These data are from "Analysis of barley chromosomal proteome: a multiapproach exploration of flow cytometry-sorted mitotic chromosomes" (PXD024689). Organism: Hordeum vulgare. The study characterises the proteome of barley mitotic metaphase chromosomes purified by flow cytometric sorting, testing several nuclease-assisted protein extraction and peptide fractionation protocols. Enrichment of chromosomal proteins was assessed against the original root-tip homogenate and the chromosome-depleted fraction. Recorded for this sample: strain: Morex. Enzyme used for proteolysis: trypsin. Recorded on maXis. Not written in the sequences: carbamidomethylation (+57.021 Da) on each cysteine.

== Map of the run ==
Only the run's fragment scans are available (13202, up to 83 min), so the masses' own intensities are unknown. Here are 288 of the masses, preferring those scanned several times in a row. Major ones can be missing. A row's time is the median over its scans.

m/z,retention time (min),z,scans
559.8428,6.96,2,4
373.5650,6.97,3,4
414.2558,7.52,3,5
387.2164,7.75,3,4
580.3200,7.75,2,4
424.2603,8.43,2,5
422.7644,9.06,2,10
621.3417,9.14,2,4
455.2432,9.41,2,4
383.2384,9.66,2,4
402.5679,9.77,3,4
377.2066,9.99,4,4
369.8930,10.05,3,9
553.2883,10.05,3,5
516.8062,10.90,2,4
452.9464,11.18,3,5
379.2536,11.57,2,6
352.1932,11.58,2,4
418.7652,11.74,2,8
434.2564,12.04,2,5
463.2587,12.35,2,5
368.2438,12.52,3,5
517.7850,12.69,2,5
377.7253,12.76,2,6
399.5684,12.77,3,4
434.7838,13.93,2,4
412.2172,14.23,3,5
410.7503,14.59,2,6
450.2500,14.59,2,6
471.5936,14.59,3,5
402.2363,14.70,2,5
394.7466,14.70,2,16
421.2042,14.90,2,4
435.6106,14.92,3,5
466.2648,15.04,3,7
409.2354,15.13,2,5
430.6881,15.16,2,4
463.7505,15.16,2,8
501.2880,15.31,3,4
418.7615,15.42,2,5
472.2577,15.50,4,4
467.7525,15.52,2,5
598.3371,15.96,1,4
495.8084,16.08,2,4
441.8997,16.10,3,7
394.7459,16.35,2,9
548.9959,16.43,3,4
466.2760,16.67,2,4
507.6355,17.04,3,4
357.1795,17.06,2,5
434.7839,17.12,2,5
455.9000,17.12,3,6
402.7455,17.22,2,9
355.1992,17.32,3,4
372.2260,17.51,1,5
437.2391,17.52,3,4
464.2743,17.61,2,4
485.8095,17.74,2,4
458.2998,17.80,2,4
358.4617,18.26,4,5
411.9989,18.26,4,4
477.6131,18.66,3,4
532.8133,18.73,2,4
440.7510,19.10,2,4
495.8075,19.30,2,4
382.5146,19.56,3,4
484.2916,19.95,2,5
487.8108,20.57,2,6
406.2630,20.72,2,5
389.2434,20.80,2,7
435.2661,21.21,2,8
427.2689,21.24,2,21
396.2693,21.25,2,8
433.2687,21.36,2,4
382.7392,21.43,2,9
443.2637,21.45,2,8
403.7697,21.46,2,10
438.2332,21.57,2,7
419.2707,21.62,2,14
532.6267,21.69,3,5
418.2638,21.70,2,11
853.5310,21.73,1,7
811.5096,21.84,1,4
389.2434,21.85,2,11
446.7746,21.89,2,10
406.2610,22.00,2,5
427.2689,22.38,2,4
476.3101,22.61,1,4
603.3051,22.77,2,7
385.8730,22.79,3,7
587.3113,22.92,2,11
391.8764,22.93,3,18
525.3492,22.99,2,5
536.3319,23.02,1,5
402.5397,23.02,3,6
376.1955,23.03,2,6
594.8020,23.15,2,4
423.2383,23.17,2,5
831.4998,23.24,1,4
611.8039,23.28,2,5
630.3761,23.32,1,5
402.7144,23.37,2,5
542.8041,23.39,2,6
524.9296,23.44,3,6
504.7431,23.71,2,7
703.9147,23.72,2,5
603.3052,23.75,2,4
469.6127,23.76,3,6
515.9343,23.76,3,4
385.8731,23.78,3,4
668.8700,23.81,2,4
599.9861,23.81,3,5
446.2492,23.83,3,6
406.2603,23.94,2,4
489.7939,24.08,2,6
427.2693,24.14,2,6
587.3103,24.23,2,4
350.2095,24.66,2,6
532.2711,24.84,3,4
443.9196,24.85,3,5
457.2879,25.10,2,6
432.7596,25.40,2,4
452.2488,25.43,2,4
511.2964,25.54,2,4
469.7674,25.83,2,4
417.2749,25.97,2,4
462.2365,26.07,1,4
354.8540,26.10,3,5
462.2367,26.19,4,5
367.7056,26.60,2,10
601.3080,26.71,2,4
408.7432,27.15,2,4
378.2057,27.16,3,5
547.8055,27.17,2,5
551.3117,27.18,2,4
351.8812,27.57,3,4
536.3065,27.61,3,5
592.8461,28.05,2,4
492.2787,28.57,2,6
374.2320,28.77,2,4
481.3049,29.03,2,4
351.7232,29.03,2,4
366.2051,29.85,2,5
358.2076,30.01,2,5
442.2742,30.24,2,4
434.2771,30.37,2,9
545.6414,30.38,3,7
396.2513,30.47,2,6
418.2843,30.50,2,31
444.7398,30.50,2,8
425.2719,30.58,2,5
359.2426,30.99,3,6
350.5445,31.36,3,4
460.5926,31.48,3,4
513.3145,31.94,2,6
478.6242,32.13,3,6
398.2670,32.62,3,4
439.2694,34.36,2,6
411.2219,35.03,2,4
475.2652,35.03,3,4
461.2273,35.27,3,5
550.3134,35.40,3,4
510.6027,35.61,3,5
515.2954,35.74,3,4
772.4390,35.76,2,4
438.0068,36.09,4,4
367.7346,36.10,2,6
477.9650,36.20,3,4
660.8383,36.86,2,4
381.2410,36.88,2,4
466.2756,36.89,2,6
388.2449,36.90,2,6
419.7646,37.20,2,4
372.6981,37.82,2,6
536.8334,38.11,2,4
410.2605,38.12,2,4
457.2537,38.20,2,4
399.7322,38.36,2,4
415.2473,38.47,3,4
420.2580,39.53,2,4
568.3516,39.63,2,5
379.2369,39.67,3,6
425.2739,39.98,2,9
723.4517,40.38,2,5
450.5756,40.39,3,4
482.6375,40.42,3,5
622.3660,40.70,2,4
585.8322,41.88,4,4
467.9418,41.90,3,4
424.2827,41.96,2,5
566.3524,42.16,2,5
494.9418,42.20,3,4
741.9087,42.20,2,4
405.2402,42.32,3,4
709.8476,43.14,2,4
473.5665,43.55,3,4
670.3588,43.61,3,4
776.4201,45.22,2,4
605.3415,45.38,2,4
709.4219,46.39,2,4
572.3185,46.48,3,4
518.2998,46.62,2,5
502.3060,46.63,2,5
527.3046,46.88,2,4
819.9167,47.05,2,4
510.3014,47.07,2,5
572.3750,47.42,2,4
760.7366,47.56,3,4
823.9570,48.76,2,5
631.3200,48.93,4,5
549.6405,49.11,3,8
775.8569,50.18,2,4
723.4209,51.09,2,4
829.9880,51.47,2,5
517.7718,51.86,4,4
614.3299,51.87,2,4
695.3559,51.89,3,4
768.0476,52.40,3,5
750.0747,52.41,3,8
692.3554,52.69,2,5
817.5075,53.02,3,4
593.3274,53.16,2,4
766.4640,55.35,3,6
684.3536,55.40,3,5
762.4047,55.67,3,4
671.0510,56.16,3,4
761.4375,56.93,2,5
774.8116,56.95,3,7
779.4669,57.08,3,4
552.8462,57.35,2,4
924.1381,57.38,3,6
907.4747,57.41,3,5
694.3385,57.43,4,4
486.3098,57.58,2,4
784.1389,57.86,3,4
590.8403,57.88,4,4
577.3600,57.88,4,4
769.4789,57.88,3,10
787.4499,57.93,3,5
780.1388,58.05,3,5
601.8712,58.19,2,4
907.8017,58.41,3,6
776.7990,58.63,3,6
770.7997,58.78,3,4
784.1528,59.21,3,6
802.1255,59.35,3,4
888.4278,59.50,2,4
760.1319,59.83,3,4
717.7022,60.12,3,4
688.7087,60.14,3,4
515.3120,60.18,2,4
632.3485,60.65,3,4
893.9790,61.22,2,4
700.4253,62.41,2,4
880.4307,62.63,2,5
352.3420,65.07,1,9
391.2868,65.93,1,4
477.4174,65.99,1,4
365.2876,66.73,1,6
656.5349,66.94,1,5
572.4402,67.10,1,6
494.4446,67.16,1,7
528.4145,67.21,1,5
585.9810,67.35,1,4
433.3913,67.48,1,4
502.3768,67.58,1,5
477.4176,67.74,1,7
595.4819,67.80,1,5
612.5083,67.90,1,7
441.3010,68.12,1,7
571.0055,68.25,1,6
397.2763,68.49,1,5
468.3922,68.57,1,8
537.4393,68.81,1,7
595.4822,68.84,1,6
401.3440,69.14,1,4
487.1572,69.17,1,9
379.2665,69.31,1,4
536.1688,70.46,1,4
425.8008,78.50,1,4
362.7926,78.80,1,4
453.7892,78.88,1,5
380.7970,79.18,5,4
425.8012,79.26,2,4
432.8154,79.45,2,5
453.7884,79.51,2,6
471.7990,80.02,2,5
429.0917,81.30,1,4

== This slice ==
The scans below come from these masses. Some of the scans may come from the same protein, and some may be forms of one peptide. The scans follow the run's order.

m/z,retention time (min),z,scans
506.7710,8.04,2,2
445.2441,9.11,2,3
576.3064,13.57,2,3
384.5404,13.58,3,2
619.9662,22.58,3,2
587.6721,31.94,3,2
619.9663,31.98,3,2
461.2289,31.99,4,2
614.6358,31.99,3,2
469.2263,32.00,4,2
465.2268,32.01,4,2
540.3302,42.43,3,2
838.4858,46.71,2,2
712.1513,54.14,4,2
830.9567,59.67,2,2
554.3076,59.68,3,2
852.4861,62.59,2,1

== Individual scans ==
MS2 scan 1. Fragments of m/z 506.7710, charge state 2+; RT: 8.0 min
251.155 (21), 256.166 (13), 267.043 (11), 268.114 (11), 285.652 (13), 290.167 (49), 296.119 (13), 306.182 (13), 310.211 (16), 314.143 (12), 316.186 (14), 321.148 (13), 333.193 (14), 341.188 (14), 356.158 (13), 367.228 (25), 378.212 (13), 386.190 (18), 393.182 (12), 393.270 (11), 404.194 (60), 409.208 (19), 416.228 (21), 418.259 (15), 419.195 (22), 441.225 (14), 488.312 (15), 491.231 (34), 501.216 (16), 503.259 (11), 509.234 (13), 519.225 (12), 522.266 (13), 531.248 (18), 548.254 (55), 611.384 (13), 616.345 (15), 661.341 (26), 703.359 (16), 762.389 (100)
Matched peaks: {"404.194": "y3", "491.231": "y4", "548.254": "y5", "661.341": "y6", "762.389": "y7", "251.155": "b2", "386.190": "y3-H2O"}
Proposed peptide: HITLGSCPK
Confidence: 99%
From: BED-type domain-containing protein (LOC123447683, A0A8I6X9J9)

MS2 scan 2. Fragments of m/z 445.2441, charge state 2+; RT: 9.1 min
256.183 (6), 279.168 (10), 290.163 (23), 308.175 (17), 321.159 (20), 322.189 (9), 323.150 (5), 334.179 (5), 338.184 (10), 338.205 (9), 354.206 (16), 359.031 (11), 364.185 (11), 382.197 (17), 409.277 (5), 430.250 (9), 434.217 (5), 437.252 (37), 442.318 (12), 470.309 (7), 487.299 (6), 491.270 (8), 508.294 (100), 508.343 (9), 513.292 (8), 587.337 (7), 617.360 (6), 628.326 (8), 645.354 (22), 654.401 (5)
Matched peaks: {"338.184": "y2", "437.252": "y3", "508.294": "y4", "645.354": "y5", "382.197": "b3", "321.159": "y2-NH3", "491.270": "y4-NH3", "628.326": "y5-NH3", "364.185": "b3-H2O", "354.206": "a3", "308.175": "internal HAV", "322.189": "internal LHA", "334.179": "internal AVY"}
Proposed peptide: MLHAVYR
Confidence: 98%
From: lactoylglutathione lyase (LOC123407128, F2CQP8)

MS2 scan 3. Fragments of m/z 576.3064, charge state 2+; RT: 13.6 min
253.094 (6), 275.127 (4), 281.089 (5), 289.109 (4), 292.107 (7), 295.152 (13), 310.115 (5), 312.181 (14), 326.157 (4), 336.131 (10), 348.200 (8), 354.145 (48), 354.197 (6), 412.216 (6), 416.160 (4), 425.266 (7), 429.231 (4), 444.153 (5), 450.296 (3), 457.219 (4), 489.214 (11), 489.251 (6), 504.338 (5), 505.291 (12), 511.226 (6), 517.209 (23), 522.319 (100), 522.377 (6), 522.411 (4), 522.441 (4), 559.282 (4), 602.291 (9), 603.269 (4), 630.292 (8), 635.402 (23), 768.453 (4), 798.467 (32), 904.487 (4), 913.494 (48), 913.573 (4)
Matched peaks: {"312.181": "y2", "425.266": "y3", "522.319": "y4", "635.402": "y5", "798.467": "y6", "913.494": "y7", "354.145": "b3", "517.209": "b4", "630.292": "b5", "489.251": "b8++", "295.152": "y2-NH3", "505.291": "y4-NH3", "336.131": "b3-H2O", "489.214": "a4", "253.094": "internal HD", "416.160": "internal HDY"}
Proposed peptide: THDYLPIHR
Confidence: 99%
From: ATP synthase subunit beta (LOC123449418, A0A8I6W7Y2)

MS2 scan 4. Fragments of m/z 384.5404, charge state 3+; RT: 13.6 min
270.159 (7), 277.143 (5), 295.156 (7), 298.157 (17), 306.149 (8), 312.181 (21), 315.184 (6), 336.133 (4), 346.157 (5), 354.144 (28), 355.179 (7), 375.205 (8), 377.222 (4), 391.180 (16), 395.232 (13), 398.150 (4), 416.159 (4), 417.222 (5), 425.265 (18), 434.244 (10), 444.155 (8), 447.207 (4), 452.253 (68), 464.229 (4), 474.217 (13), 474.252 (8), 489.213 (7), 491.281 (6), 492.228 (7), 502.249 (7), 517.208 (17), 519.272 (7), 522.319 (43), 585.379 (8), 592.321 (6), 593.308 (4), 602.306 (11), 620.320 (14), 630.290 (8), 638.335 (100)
Same neutral mass as scan 3, in a different charge state and at about the same time. Shared peaks include that scan's b3, b4, b5, y2, y3 and y4.
Matched peaks: {"312.181": "y2", "425.265": "y3", "522.319": "y4", "354.144": "b3", "517.208": "b4", "630.290": "b5", "295.156": "y2-NH3", "336.133": "b3-H2O", "489.213": "a4", "416.159": "internal HDY"}
Proposed peptide: THDYLPIHR
Confidence: 99%
From: ATP synthase subunit beta (LOC123449418, A0A8I6W7Y2)

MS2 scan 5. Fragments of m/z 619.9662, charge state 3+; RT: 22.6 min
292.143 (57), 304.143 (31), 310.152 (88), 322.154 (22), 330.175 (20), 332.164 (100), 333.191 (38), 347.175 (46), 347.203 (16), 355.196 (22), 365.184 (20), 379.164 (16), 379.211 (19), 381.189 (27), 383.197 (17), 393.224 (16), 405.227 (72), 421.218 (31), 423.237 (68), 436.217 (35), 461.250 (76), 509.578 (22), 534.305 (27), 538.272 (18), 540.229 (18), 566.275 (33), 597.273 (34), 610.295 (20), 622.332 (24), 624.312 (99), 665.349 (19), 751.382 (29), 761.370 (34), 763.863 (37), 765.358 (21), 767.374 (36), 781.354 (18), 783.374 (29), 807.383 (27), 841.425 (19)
Matched peaks: {"347.203": "y3", "461.250": "y4", "624.312": "y5", "761.370": "y6", "381.189": "y6++", "597.273": "y10++", "763.863": "y13++", "509.578": "y13+++", "807.383": "y14++", "332.164": "b3", "566.275": "b5", "665.349": "b6", "330.175": "y3-NH3", "304.143": "y5-NH3++", "322.154": "internal SPH", "379.164": "internal YNT", "421.218": "internal SPHV"}
Proposed peptide: MLSPHVLGM(ox)DHYNTAR
Confidence: 99%
From: ATP synthase subunit beta (LOC123449418, A0A8I6W7Y2)

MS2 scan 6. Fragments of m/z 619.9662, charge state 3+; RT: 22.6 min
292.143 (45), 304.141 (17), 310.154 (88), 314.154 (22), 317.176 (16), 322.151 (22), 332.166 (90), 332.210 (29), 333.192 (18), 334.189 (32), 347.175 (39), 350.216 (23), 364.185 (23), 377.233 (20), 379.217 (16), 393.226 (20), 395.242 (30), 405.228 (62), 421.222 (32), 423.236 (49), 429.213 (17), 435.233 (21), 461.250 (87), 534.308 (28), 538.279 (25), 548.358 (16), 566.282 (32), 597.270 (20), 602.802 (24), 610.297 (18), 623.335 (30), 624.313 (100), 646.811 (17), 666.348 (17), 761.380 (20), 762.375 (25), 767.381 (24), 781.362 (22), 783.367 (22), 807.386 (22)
Same precursor as scan 5 and at about the same time. Recurring here: scan 5's b3, b5, y4, y5, y6, y10++ and y14++.
Matched peaks: {"461.250": "y4", "624.313": "y5", "761.380": "y6", "597.270": "y10++", "646.811": "y11++", "807.386": "y14++", "332.166": "b3", "429.213": "b4", "566.282": "b5", "314.154": "b3-H2O", "304.141": "internal SPH-H2O", "322.151": "internal SPH", "334.189": "internal PHV", "421.222": "internal SPHV"}
Proposed peptide: MLSPHVLGM(ox)DHYNTAR
Confidence: 99%
From: ATP synthase subunit beta (LOC123449418, A0A8I6W7Y2)

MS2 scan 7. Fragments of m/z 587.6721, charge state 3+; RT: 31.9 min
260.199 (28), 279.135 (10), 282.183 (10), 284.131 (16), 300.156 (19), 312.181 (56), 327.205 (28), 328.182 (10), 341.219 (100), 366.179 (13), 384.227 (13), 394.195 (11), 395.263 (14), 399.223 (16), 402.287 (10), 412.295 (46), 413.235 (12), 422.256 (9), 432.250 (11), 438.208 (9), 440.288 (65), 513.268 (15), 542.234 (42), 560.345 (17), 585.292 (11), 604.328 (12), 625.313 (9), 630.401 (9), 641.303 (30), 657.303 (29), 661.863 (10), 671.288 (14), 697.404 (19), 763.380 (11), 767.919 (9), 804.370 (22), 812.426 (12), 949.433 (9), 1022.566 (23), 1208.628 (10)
Matched peaks: {"260.199": "y2", "432.250": "y4", "560.345": "y5", "697.404": "y6", "812.426": "y7", "1022.566": "y9", "1208.628": "y11", "767.919": "y14++", "341.219": "b3", "440.288": "b4", "412.295": "a4", "300.156": "internal IGE", "327.205": "internal INV", "366.179": "internal IDH", "384.227": "internal NVIG", "399.223": "internal VIGE", "438.208": "internal DHKG"}
Proposed peptide: IINVIGEPIDHKGDIK
Confidence: 99%
From: ATP synthase subunit beta (LOC123449418, A0A8I6W7Y2)

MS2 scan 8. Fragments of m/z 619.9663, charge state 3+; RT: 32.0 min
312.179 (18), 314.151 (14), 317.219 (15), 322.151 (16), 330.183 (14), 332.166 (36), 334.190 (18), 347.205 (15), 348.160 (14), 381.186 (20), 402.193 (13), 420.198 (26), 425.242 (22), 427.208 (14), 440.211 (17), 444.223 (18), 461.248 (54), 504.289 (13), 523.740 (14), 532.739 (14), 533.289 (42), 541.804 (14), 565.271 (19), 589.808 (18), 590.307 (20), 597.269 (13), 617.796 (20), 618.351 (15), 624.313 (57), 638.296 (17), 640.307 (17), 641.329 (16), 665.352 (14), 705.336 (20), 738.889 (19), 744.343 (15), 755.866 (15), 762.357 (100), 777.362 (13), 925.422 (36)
Same precursor as scan 5, but 9 min later. The peaks in common include that scan's b3, b6, y3, y4, y5, y6++ and y10++.
Matched peaks: {"347.205": "y3", "461.248": "y4", "624.313": "y5", "381.186": "y6++", "597.269": "y10++", "332.166": "b3", "665.352": "b6", "617.796": "b11++", "330.183": "y3-NH3", "444.223": "y4-NH3", "744.343": "y6-NH3", "638.296": "y11-NH3++", "314.151": "b3-H2O", "322.151": "internal SPH", "334.190": "internal PHV"}
Proposed peptide: MLSPHVLGM(ox)DHYNTAR
Confidence: 60%
Other candidates: M(ox)LSPHVLGMDHYNTAR (prob. 30%)
These differ only in where the modification sits.
From: ATP synthase subunit beta (LOC123449418, A0A8I6W7Y2)

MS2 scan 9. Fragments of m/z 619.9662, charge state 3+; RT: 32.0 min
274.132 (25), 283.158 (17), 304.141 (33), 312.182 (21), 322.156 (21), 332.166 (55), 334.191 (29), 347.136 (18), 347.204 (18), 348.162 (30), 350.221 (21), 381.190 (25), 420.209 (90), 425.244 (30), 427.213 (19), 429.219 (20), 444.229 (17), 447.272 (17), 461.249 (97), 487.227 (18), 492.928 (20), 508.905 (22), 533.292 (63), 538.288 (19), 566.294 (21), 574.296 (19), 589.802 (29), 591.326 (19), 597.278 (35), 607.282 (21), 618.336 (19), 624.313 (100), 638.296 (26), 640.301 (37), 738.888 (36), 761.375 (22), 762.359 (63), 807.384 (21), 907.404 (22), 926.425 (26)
The same precursor as scan 5, but 9 min later. Recurring here: scan 5's b3, y3, y4, y5, y6, y6++, y10++ and y14++.
Matched peaks: {"347.204": "y3", "461.249": "y4", "624.313": "y5", "761.375": "y6", "381.190": "y6++", "597.278": "y10++", "807.384": "y14++", "332.166": "b3", "429.219": "b4", "607.282": "y5-NH3", "638.296": "y11-NH3++", "334.191": "internal PHV", "350.221": "internal HVL", "447.272": "internal PHVL"}
Proposed peptide: MLSPHVLGM(ox)DHYNTAR
Confidence: 99%
From: ATP synthase subunit beta (LOC123449418, A0A8I6W7Y2)

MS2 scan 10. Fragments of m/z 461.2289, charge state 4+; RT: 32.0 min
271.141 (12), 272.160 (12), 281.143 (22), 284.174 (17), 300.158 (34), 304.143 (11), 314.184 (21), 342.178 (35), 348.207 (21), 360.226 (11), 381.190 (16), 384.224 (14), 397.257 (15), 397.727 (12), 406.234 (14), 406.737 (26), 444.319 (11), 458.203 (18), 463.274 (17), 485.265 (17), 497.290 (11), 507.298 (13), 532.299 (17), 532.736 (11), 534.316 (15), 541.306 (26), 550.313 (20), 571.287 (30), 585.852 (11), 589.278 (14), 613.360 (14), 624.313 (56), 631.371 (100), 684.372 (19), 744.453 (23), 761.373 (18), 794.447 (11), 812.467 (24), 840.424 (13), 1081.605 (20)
Compared with scan 5, this peptide measures about 15.99 Da lighter. Recurring here: scan 5's y5, y6 and y6++. Shifted by that mass, divided by the ion's charge: scan 5's y10++ to 589.278.
Matched peaks: {"624.313": "y5", "761.373": "y6", "381.190": "y6++", "532.736": "y9++", "589.278": "y10++"}
Proposed peptide: MLSPHVLGMDHYNTAR
Confidence: 90%
From: ATP synthase subunit beta (LOC123449418, A0A8I6W7Y2)

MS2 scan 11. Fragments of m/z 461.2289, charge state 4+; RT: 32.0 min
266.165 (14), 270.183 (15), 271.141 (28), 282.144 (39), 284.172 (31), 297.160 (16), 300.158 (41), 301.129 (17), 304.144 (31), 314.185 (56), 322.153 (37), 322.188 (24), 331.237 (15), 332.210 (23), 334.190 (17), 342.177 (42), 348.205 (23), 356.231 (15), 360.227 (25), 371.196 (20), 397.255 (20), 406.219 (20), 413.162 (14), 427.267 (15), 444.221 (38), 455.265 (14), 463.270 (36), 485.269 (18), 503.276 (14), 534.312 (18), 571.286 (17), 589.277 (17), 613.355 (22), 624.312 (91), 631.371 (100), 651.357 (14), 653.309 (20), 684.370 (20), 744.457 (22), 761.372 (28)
Same precursor as scan 10 and at about the same time. Shared peaks include that scan's y5, y6 and y10++.
Matched peaks: {"624.312": "y5", "761.372": "y6", "589.277": "y10++", "444.221": "y4-NH3", "304.144": "y5-NH3++"}
Proposed peptide: MLSPHVLGMDHYNTAR
Confidence: 60%
From: ATP synthase subunit beta (LOC123449418, A0A8I6W7Y2), if the peptide is right

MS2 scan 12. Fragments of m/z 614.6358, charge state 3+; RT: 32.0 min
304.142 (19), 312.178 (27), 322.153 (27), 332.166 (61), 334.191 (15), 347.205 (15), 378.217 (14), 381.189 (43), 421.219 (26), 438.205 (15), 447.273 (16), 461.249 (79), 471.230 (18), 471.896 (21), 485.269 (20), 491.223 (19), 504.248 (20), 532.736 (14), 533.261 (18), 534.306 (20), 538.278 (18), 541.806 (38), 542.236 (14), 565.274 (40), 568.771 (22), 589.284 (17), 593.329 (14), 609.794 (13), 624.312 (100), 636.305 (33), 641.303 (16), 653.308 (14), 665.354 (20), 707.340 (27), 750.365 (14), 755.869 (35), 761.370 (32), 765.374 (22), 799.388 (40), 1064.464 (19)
The same neutral mass as scan 10, at another charge and at about the same time. Recurring here: that scan's y5, y6, y6++, y9++ and y10++.
Matched peaks: {"347.205": "y3", "461.249": "y4", "624.312": "y5", "761.370": "y6", "381.189": "y6++", "1064.464": "y9", "532.736": "y9++", "589.284": "y10++", "707.340": "y12++", "755.869": "y13++", "504.248": "y13+++", "799.388": "y14++", "533.261": "y14+++", "332.166": "b3", "665.354": "b6", "609.794": "b11++", "304.142": "y5-NH3++", "322.153": "internal SPH", "334.191": "internal PHV", "421.219": "internal SPHV", "447.273": "internal PHVL"}
Proposed peptide: MLSPHVLGMDHYNTAR
Confidence: 99%
From: ATP synthase subunit beta (LOC123449418, A0A8I6W7Y2)

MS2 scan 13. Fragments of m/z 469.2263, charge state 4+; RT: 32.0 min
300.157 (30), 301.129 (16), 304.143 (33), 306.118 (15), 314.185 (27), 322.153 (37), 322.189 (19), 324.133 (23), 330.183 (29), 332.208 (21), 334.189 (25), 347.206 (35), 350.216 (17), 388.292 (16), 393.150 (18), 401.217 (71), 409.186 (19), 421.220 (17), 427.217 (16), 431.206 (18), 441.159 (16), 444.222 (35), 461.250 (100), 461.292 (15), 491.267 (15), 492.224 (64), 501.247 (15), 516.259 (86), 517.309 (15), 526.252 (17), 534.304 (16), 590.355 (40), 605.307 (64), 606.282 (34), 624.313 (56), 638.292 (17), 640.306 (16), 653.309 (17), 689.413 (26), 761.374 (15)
Compared with scan 5, the neutral mass is about 16.00 Da heavier. The peaks in common include scan 5's y3, y4, y5 and y6.
Matched peaks: {"347.206": "y3", "461.250": "y4", "624.313": "y5", "761.374": "y6", "330.183": "y3-NH3", "444.222": "y4-NH3", "304.143": "y5-NH3++", "638.292": "y11-NH3++", "322.153": "internal SPH", "334.189": "internal PHV", "350.216": "internal HVL", "421.220": "internal SPHV"}
Proposed peptide: M(ox)LSPHVLGM(ox)DHYNTAR
Confidence: 85%
From: ATP synthase subunit beta (LOC123449418, A0A8I6W7Y2)
Another precursor seems to contribute: HADPALLVSDLKK, 3+, precursor 469.61. Ions: y3 388.292, b5 492.224, y5 590.355, b6 605.307

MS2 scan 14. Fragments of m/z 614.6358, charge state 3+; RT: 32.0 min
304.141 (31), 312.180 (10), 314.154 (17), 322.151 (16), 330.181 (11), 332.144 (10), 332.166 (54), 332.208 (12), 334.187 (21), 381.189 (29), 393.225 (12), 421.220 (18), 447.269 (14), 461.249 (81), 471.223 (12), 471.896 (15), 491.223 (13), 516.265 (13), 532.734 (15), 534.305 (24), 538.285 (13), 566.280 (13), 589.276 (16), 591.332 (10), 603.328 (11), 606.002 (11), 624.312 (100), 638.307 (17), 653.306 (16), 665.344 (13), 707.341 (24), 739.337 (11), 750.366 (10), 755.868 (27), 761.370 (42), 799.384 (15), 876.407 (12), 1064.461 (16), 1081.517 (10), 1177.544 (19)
The same precursor as scan 12 and at about the same time. The peaks in common include scan 12's y6, y6++, y9, y9++, y10++, y12++, y13++ and y14++.
Matched peaks: {"461.249": "y4", "624.312": "y5", "761.370": "y6", "381.189": "y6++", "1064.461": "y9", "532.734": "y9++", "1177.544": "y10", "589.276": "y10++", "707.341": "y12++", "755.868": "y13++", "799.384": "y14++", "332.166": "b3", "566.280": "b5", "665.344": "b6", "1081.517": "b10", "330.181": "y3-NH3", "314.154": "b3-H2O", "739.337": "b13-H2O++", "538.285": "a5", "304.141": "internal SPH-H2O", "322.151": "internal SPH", "334.187": "internal PHV", "421.220": "internal SPHV", "447.269": "internal PHVL"}
Proposed peptide: MLSPHVLGMDHYNTAR
Confidence: 99%
From: ATP synthase subunit beta (LOC123449418, A0A8I6W7Y2)

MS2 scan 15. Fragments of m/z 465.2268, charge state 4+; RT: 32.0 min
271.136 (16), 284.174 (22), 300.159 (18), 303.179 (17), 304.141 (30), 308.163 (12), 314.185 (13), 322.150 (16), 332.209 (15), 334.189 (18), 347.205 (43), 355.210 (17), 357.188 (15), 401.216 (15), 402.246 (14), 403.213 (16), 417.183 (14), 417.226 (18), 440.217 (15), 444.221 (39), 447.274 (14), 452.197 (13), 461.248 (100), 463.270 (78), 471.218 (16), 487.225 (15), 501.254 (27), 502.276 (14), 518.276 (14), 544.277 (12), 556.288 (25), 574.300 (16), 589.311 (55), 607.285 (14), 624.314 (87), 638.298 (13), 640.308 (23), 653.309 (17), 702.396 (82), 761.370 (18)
Same neutral mass as scan 5, in a different charge state, but 9 min later. Shared peaks include scan 5's y3, y4, y5 and y6.
Matched peaks: {"347.205": "y3", "461.248": "y4", "624.314": "y5", "761.370": "y6", "444.221": "y4-NH3", "607.285": "y5-NH3", "304.141": "y5-NH3++", "638.298": "y11-NH3++", "322.150": "internal SPH", "334.189": "internal PHV", "447.274": "internal PHVL"}
Proposed peptide: MLSPHVLGM(ox)DHYNTAR
Confidence: 60%
Other candidates: M(ox)LSPHVLGMDHYNTAR (prob. 30%)
These differ only in where the modification sits.
From: ATP synthase subunit beta (LOC123449418, A0A8I6W7Y2)

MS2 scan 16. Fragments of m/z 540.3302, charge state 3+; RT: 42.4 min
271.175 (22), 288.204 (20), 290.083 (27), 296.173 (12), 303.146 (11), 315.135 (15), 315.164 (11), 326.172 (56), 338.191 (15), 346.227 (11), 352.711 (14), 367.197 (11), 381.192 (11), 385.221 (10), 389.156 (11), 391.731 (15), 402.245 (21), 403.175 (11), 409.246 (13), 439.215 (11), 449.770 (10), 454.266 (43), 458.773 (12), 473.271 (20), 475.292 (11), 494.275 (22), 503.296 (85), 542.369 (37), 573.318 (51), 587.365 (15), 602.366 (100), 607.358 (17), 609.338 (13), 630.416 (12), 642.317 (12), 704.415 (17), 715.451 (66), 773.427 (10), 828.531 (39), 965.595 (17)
Matched peaks: {"288.204": "y2", "402.245": "y3", "503.296": "y4", "602.366": "y5", "715.451": "y6", "828.531": "y7", "965.595": "y8", "271.175": "y2-NH3", "385.221": "y3-NH3", "773.427": "b7-H2O", "326.172": "internal PLD", "381.192": "internal DKH", "454.266": "internal PLDK", "494.275": "internal LDKH", "704.415": "internal PLDKHL"}
Proposed peptide: SLPLDKHLLVTNLR
Confidence: 99%
From: Calcium-transporting ATPase (LOC123395433, A0A8I6YF43)

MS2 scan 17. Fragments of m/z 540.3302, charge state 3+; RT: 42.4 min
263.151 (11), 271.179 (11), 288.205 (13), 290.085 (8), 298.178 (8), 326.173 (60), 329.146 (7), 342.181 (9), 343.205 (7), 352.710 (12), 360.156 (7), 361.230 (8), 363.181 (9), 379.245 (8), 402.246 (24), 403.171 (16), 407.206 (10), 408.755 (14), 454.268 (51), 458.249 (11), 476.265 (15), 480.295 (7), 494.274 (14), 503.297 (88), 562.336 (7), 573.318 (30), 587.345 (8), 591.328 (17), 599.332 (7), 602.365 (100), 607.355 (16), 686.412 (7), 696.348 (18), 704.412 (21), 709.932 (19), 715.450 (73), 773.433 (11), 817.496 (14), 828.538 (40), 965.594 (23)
Same precursor as scan 16 and at about the same time. Recurring here: that scan's y2, y3, y4, y5, y6, y7 and y8.
Matched peaks: {"288.205": "y2", "402.246": "y3", "503.297": "y4", "602.365": "y5", "715.450": "y6", "828.538": "y7", "965.594": "y8", "709.932": "y12++", "298.178": "b3", "271.179": "y2-NH3", "773.433": "b7-H2O", "326.173": "internal PLD", "379.245": "internal KHL", "454.268": "internal PLDK", "494.274": "internal LDKH", "591.328": "internal PLDKH", "704.412": "internal PLDKHL"}
Proposed peptide: SLPLDKHLLVTNLR
Confidence: 99%
From: Calcium-transporting ATPase (LOC123395433, A0A8I6YF43)

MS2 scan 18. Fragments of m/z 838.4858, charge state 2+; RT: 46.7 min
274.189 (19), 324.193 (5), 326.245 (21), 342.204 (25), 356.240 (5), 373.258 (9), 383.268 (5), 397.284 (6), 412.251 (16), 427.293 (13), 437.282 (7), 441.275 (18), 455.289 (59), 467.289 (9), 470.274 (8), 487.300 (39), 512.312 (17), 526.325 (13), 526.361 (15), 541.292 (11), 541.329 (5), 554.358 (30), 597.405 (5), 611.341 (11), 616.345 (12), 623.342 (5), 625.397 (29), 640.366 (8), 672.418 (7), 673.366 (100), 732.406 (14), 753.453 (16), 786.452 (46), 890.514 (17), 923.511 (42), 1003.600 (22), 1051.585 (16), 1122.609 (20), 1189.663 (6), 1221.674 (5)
Matched peaks: {"274.189": "y2", "373.258": "y3", "487.300": "y4", "616.345": "y5", "673.366": "y6", "786.452": "y7", "923.511": "y8", "1122.609": "y10", "1221.674": "y11", "611.341": "y11++", "732.406": "y13++", "326.245": "b3", "455.289": "b4", "554.358": "b5", "625.397": "b6", "753.453": "b7", "890.514": "b8", "1003.600": "b9", "1189.663": "b11", "470.274": "y4-NH3", "437.282": "b4-H2O", "427.293": "a4", "526.361": "a5", "597.405": "a6", "324.193": "internal VLE-H2O", "342.204": "internal VLE", "441.275": "internal VLEV"}
Proposed peptide: LVLEVAQHLGENVVR
Confidence: 99%
From: ATP synthase subunit beta (LOC123449418, A0A8I6W7Y2)

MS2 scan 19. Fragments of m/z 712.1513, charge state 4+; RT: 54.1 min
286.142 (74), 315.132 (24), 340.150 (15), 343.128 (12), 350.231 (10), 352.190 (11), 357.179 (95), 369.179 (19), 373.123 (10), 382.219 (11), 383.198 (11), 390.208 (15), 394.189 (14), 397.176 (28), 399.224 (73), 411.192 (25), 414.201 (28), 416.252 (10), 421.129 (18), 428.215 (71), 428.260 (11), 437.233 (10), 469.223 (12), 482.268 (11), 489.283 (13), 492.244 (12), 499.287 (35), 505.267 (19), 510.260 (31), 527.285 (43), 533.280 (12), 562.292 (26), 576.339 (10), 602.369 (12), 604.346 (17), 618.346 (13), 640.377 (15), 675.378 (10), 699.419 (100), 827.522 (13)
Matched peaks: {"390.208": "y4", "489.283": "y5", "602.369": "y6", "699.419": "y7", "827.522": "y8", "357.179": "b3", "428.215": "b4", "527.285": "b5", "640.377": "b6", "340.150": "b3-NH3", "411.192": "b4-NH3", "510.260": "b5-NH3", "499.287": "a5", "286.142": "internal DAV", "315.132": "internal QDA", "383.198": "internal PEGV", "394.189": "internal HANA", "399.224": "internal DAVL", "414.201": "internal QDAV", "505.267": "internal LYLD"}
Proposed peptide: LQDAVLYLDIVHANAPEGVKPLVGSAR
Confidence: 90%
From: C2 domain-containing protein (LOC123446796, Q5DVL6)

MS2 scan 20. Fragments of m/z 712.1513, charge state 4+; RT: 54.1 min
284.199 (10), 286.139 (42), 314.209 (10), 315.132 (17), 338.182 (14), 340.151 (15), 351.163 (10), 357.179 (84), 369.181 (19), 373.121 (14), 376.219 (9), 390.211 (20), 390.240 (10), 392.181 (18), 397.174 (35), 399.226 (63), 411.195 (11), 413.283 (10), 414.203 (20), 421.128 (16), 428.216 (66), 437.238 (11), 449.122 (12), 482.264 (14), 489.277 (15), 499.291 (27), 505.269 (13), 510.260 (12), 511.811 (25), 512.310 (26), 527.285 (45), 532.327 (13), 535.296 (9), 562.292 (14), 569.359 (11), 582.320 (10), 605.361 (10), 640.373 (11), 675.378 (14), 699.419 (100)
The same precursor as scan 19 and at about the same time. Shared peaks include that scan's b3, b4, b5, b6, y4, y5 and y7.
Matched peaks: {"390.211": "y4", "489.277": "y5", "699.419": "y7", "605.361": "y12++", "357.179": "b3", "428.216": "b4", "527.285": "b5", "640.373": "b6", "340.151": "b3-NH3", "411.195": "b4-NH3", "510.260": "b5-NH3", "499.291": "a5", "284.199": "internal AVL", "286.139": "internal DAV", "315.132": "internal QDA", "390.240": "internal LYL", "392.181": "internal YLD", "399.226": "internal DAVL", "414.203": "internal QDAV", "505.269": "internal LYLD"}
Proposed peptide: LQDAVLYLDIVHANAPEGVKPLVGSAR
Confidence: 90%
From: C2 domain-containing protein (LOC123446796, Q5DVL6)

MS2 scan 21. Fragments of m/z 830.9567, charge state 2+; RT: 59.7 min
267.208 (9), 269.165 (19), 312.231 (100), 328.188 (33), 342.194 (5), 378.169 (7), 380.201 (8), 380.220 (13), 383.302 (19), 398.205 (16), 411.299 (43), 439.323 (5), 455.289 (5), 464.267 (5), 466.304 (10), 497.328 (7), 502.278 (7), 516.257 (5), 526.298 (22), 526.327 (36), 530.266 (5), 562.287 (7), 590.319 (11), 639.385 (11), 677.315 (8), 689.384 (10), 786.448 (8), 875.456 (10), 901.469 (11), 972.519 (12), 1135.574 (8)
Matched peaks: {"269.165": "y2", "398.205": "y3", "526.298": "y4", "639.385": "y5", "786.448": "y6", "901.469": "y7", "972.519": "y8", "1135.574": "y9", "312.231": "b3", "411.299": "b4", "526.327": "b5", "689.384": "b6", "875.456": "b8", "383.302": "a4", "328.188": "internal LVD", "378.169": "internal VDY"}
Proposed peptide: VVLVDYADFLKELH
Confidence: 99%
From: lactoylglutathione lyase (LOC123407128, F2CQP8)

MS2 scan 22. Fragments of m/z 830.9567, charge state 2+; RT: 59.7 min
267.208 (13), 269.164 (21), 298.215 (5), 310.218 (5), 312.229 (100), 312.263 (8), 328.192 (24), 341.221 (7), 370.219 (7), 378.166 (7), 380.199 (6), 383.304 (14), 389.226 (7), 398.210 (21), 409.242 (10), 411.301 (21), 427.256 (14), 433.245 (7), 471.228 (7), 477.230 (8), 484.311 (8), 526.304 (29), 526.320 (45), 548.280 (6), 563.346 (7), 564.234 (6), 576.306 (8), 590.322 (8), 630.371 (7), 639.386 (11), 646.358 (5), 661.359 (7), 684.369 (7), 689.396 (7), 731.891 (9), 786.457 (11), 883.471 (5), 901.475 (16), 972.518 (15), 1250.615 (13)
The same precursor as scan 21 and at about the same time. Shared peaks include that scan's b6, y2, y3, y4, y5, y6, y7 and y8.
Matched peaks: {"269.164": "y2", "398.210": "y3", "526.304": "y4", "639.386": "y5", "786.457": "y6", "901.475": "y7", "972.518": "y8", "1250.615": "y10", "731.891": "y12++", "312.229": "b3", "411.301": "b4", "526.320": "b5", "689.396": "b6", "380.199": "y3-H2O", "883.471": "y7-H2O", "383.304": "a4", "378.166": "internal VDY", "427.256": "internal VLVD"}
Proposed peptide: VVLVDYADFLKELH
Confidence: 99%
From: lactoylglutathione lyase (LOC123407128, F2CQP8)

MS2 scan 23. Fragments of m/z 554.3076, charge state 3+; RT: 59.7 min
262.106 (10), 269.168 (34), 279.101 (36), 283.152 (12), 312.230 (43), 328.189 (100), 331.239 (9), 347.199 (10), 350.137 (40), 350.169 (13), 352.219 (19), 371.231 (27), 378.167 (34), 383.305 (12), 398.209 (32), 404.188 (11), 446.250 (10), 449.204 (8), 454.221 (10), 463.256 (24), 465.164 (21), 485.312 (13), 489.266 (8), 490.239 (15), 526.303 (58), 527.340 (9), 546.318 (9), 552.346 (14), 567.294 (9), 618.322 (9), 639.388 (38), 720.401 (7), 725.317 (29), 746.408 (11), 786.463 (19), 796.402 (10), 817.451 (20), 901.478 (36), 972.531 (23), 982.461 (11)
Same neutral mass as scan 21, in a different charge state and at about the same time. Recurring here: that scan's b3, y2, y3, y4, y5, y6, y7 and y8.
Matched peaks: {"269.168": "y2", "398.209": "y3", "526.303": "y4", "639.388": "y5", "786.463": "y6", "901.478": "y7", "972.531": "y8", "312.230": "b3", "328.189": "internal LVD", "350.137": "internal DYA", "371.231": "internal LKE", "378.167": "internal VDY", "449.204": "internal VDYA", "465.164": "internal DYAD"}
Proposed peptide: VVLVDYADFLKELH
Confidence: 99%
From: lactoylglutathione lyase (LOC123407128, F2CQP8)

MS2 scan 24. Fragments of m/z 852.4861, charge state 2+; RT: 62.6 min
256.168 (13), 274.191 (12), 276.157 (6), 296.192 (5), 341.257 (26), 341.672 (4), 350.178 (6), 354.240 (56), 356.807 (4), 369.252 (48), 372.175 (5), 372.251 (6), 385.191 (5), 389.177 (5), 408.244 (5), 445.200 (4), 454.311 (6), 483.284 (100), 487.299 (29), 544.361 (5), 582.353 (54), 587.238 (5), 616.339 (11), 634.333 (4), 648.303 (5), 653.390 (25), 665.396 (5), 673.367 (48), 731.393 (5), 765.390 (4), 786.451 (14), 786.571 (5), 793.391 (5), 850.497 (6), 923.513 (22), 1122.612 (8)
Against scan 18, this peptide measures about 28.00 Da heavier. The peaks in common include scan 18's y2, y4, y5, y6, y7, y8 and y10. Shifted by that mass: that scan's b3 to 354.240, b4 to 483.284, b5 to 582.353, b6 to 653.390.
Matched peaks: {"274.191": "y2", "487.299": "y4", "616.339": "y5", "673.367": "y6", "786.451": "y7", "923.513": "y8", "1122.612": "y10", "354.240": "b3", "483.284": "b4", "582.353": "b5", "653.390": "b6"}
Proposed peptide: (fo)-LVLEVAQHLGENVVR
Confidence: 90%
From: ATP synthase subunit beta (LOC123449418, A0A8I6W7Y2)

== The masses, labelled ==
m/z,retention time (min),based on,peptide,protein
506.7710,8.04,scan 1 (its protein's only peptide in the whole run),HITLGSCPK,BED-type domain-containing protein (A0A8I6X9J9) (rests on one peptide)
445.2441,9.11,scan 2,MLHAVYR,lactoylglutathione lyase (F2CQP8)
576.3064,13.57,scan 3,THDYLPIHR,ATP synthase subunit beta (A0A8I6W7Y2)
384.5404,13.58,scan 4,THDYLPIHR,ATP synthase subunit beta (A0A8I6W7Y2)
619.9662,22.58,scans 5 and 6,MLSPHVLGM(ox)DHYNTAR,ATP synthase subunit beta (A0A8I6W7Y2)
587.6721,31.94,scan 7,IINVIGEPIDHKGDIK,ATP synthase subunit beta (A0A8I6W7Y2)
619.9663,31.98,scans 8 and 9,MLSPHVLGM(ox)DHYNTAR,ATP synthase subunit beta (A0A8I6W7Y2)
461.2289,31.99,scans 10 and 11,MLSPHVLGMDHYNTAR,ATP synthase subunit beta (A0A8I6W7Y2)
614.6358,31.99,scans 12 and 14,MLSPHVLGMDHYNTAR,ATP synthase subunit beta (A0A8I6W7Y2)
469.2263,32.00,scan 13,M(ox)LSPHVLGM(ox)DHYNTAR,ATP synthase subunit beta (A0A8I6W7Y2)
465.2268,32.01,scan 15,MLSPHVLGM(ox)DHYNTAR (site uncertain),ATP synthase subunit beta (A0A8I6W7Y2)
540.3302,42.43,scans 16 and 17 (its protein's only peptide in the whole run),SLPLDKHLLVTNLR,Calcium-transporting ATPase (A0A8I6YF43) (rests on one peptide)
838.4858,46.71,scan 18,LVLEVAQHLGENVVR,ATP synthase subunit beta (A0A8I6W7Y2)
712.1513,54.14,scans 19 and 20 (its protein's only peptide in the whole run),LQDAVLYLDIVHANAPEGVKPLVGSAR,C2 domain-containing protein (Q5DVL6) (rests on one peptide)
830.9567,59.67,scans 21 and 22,VVLVDYADFLKELH,lactoylglutathione lyase (F2CQP8)
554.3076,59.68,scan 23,VVLVDYADFLKELH,lactoylglutathione lyase (F2CQP8)
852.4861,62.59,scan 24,(fo)-LVLEVAQHLGENVVR,ATP synthase subunit beta (A0A8I6W7Y2)

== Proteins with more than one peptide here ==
- Scans 2, 21, 22 and 23: 2 peptides of lactoylglutathione lyase (LOC123407128, F2CQP8). These scans cover residues 25-31 and 278-291 of its 291 residues.
- Scans 3, 4, 5, 6, 7, 8, 9, 10, 12, 13, 14, 15, 18 and 24: 4 peptides of ATP synthase subunit beta (LOC123449418, A0A8I6W7Y2). These scans cover residues 119-133, 168-192 and 433-448 of its 554 residues. Scan 11 may belong here too.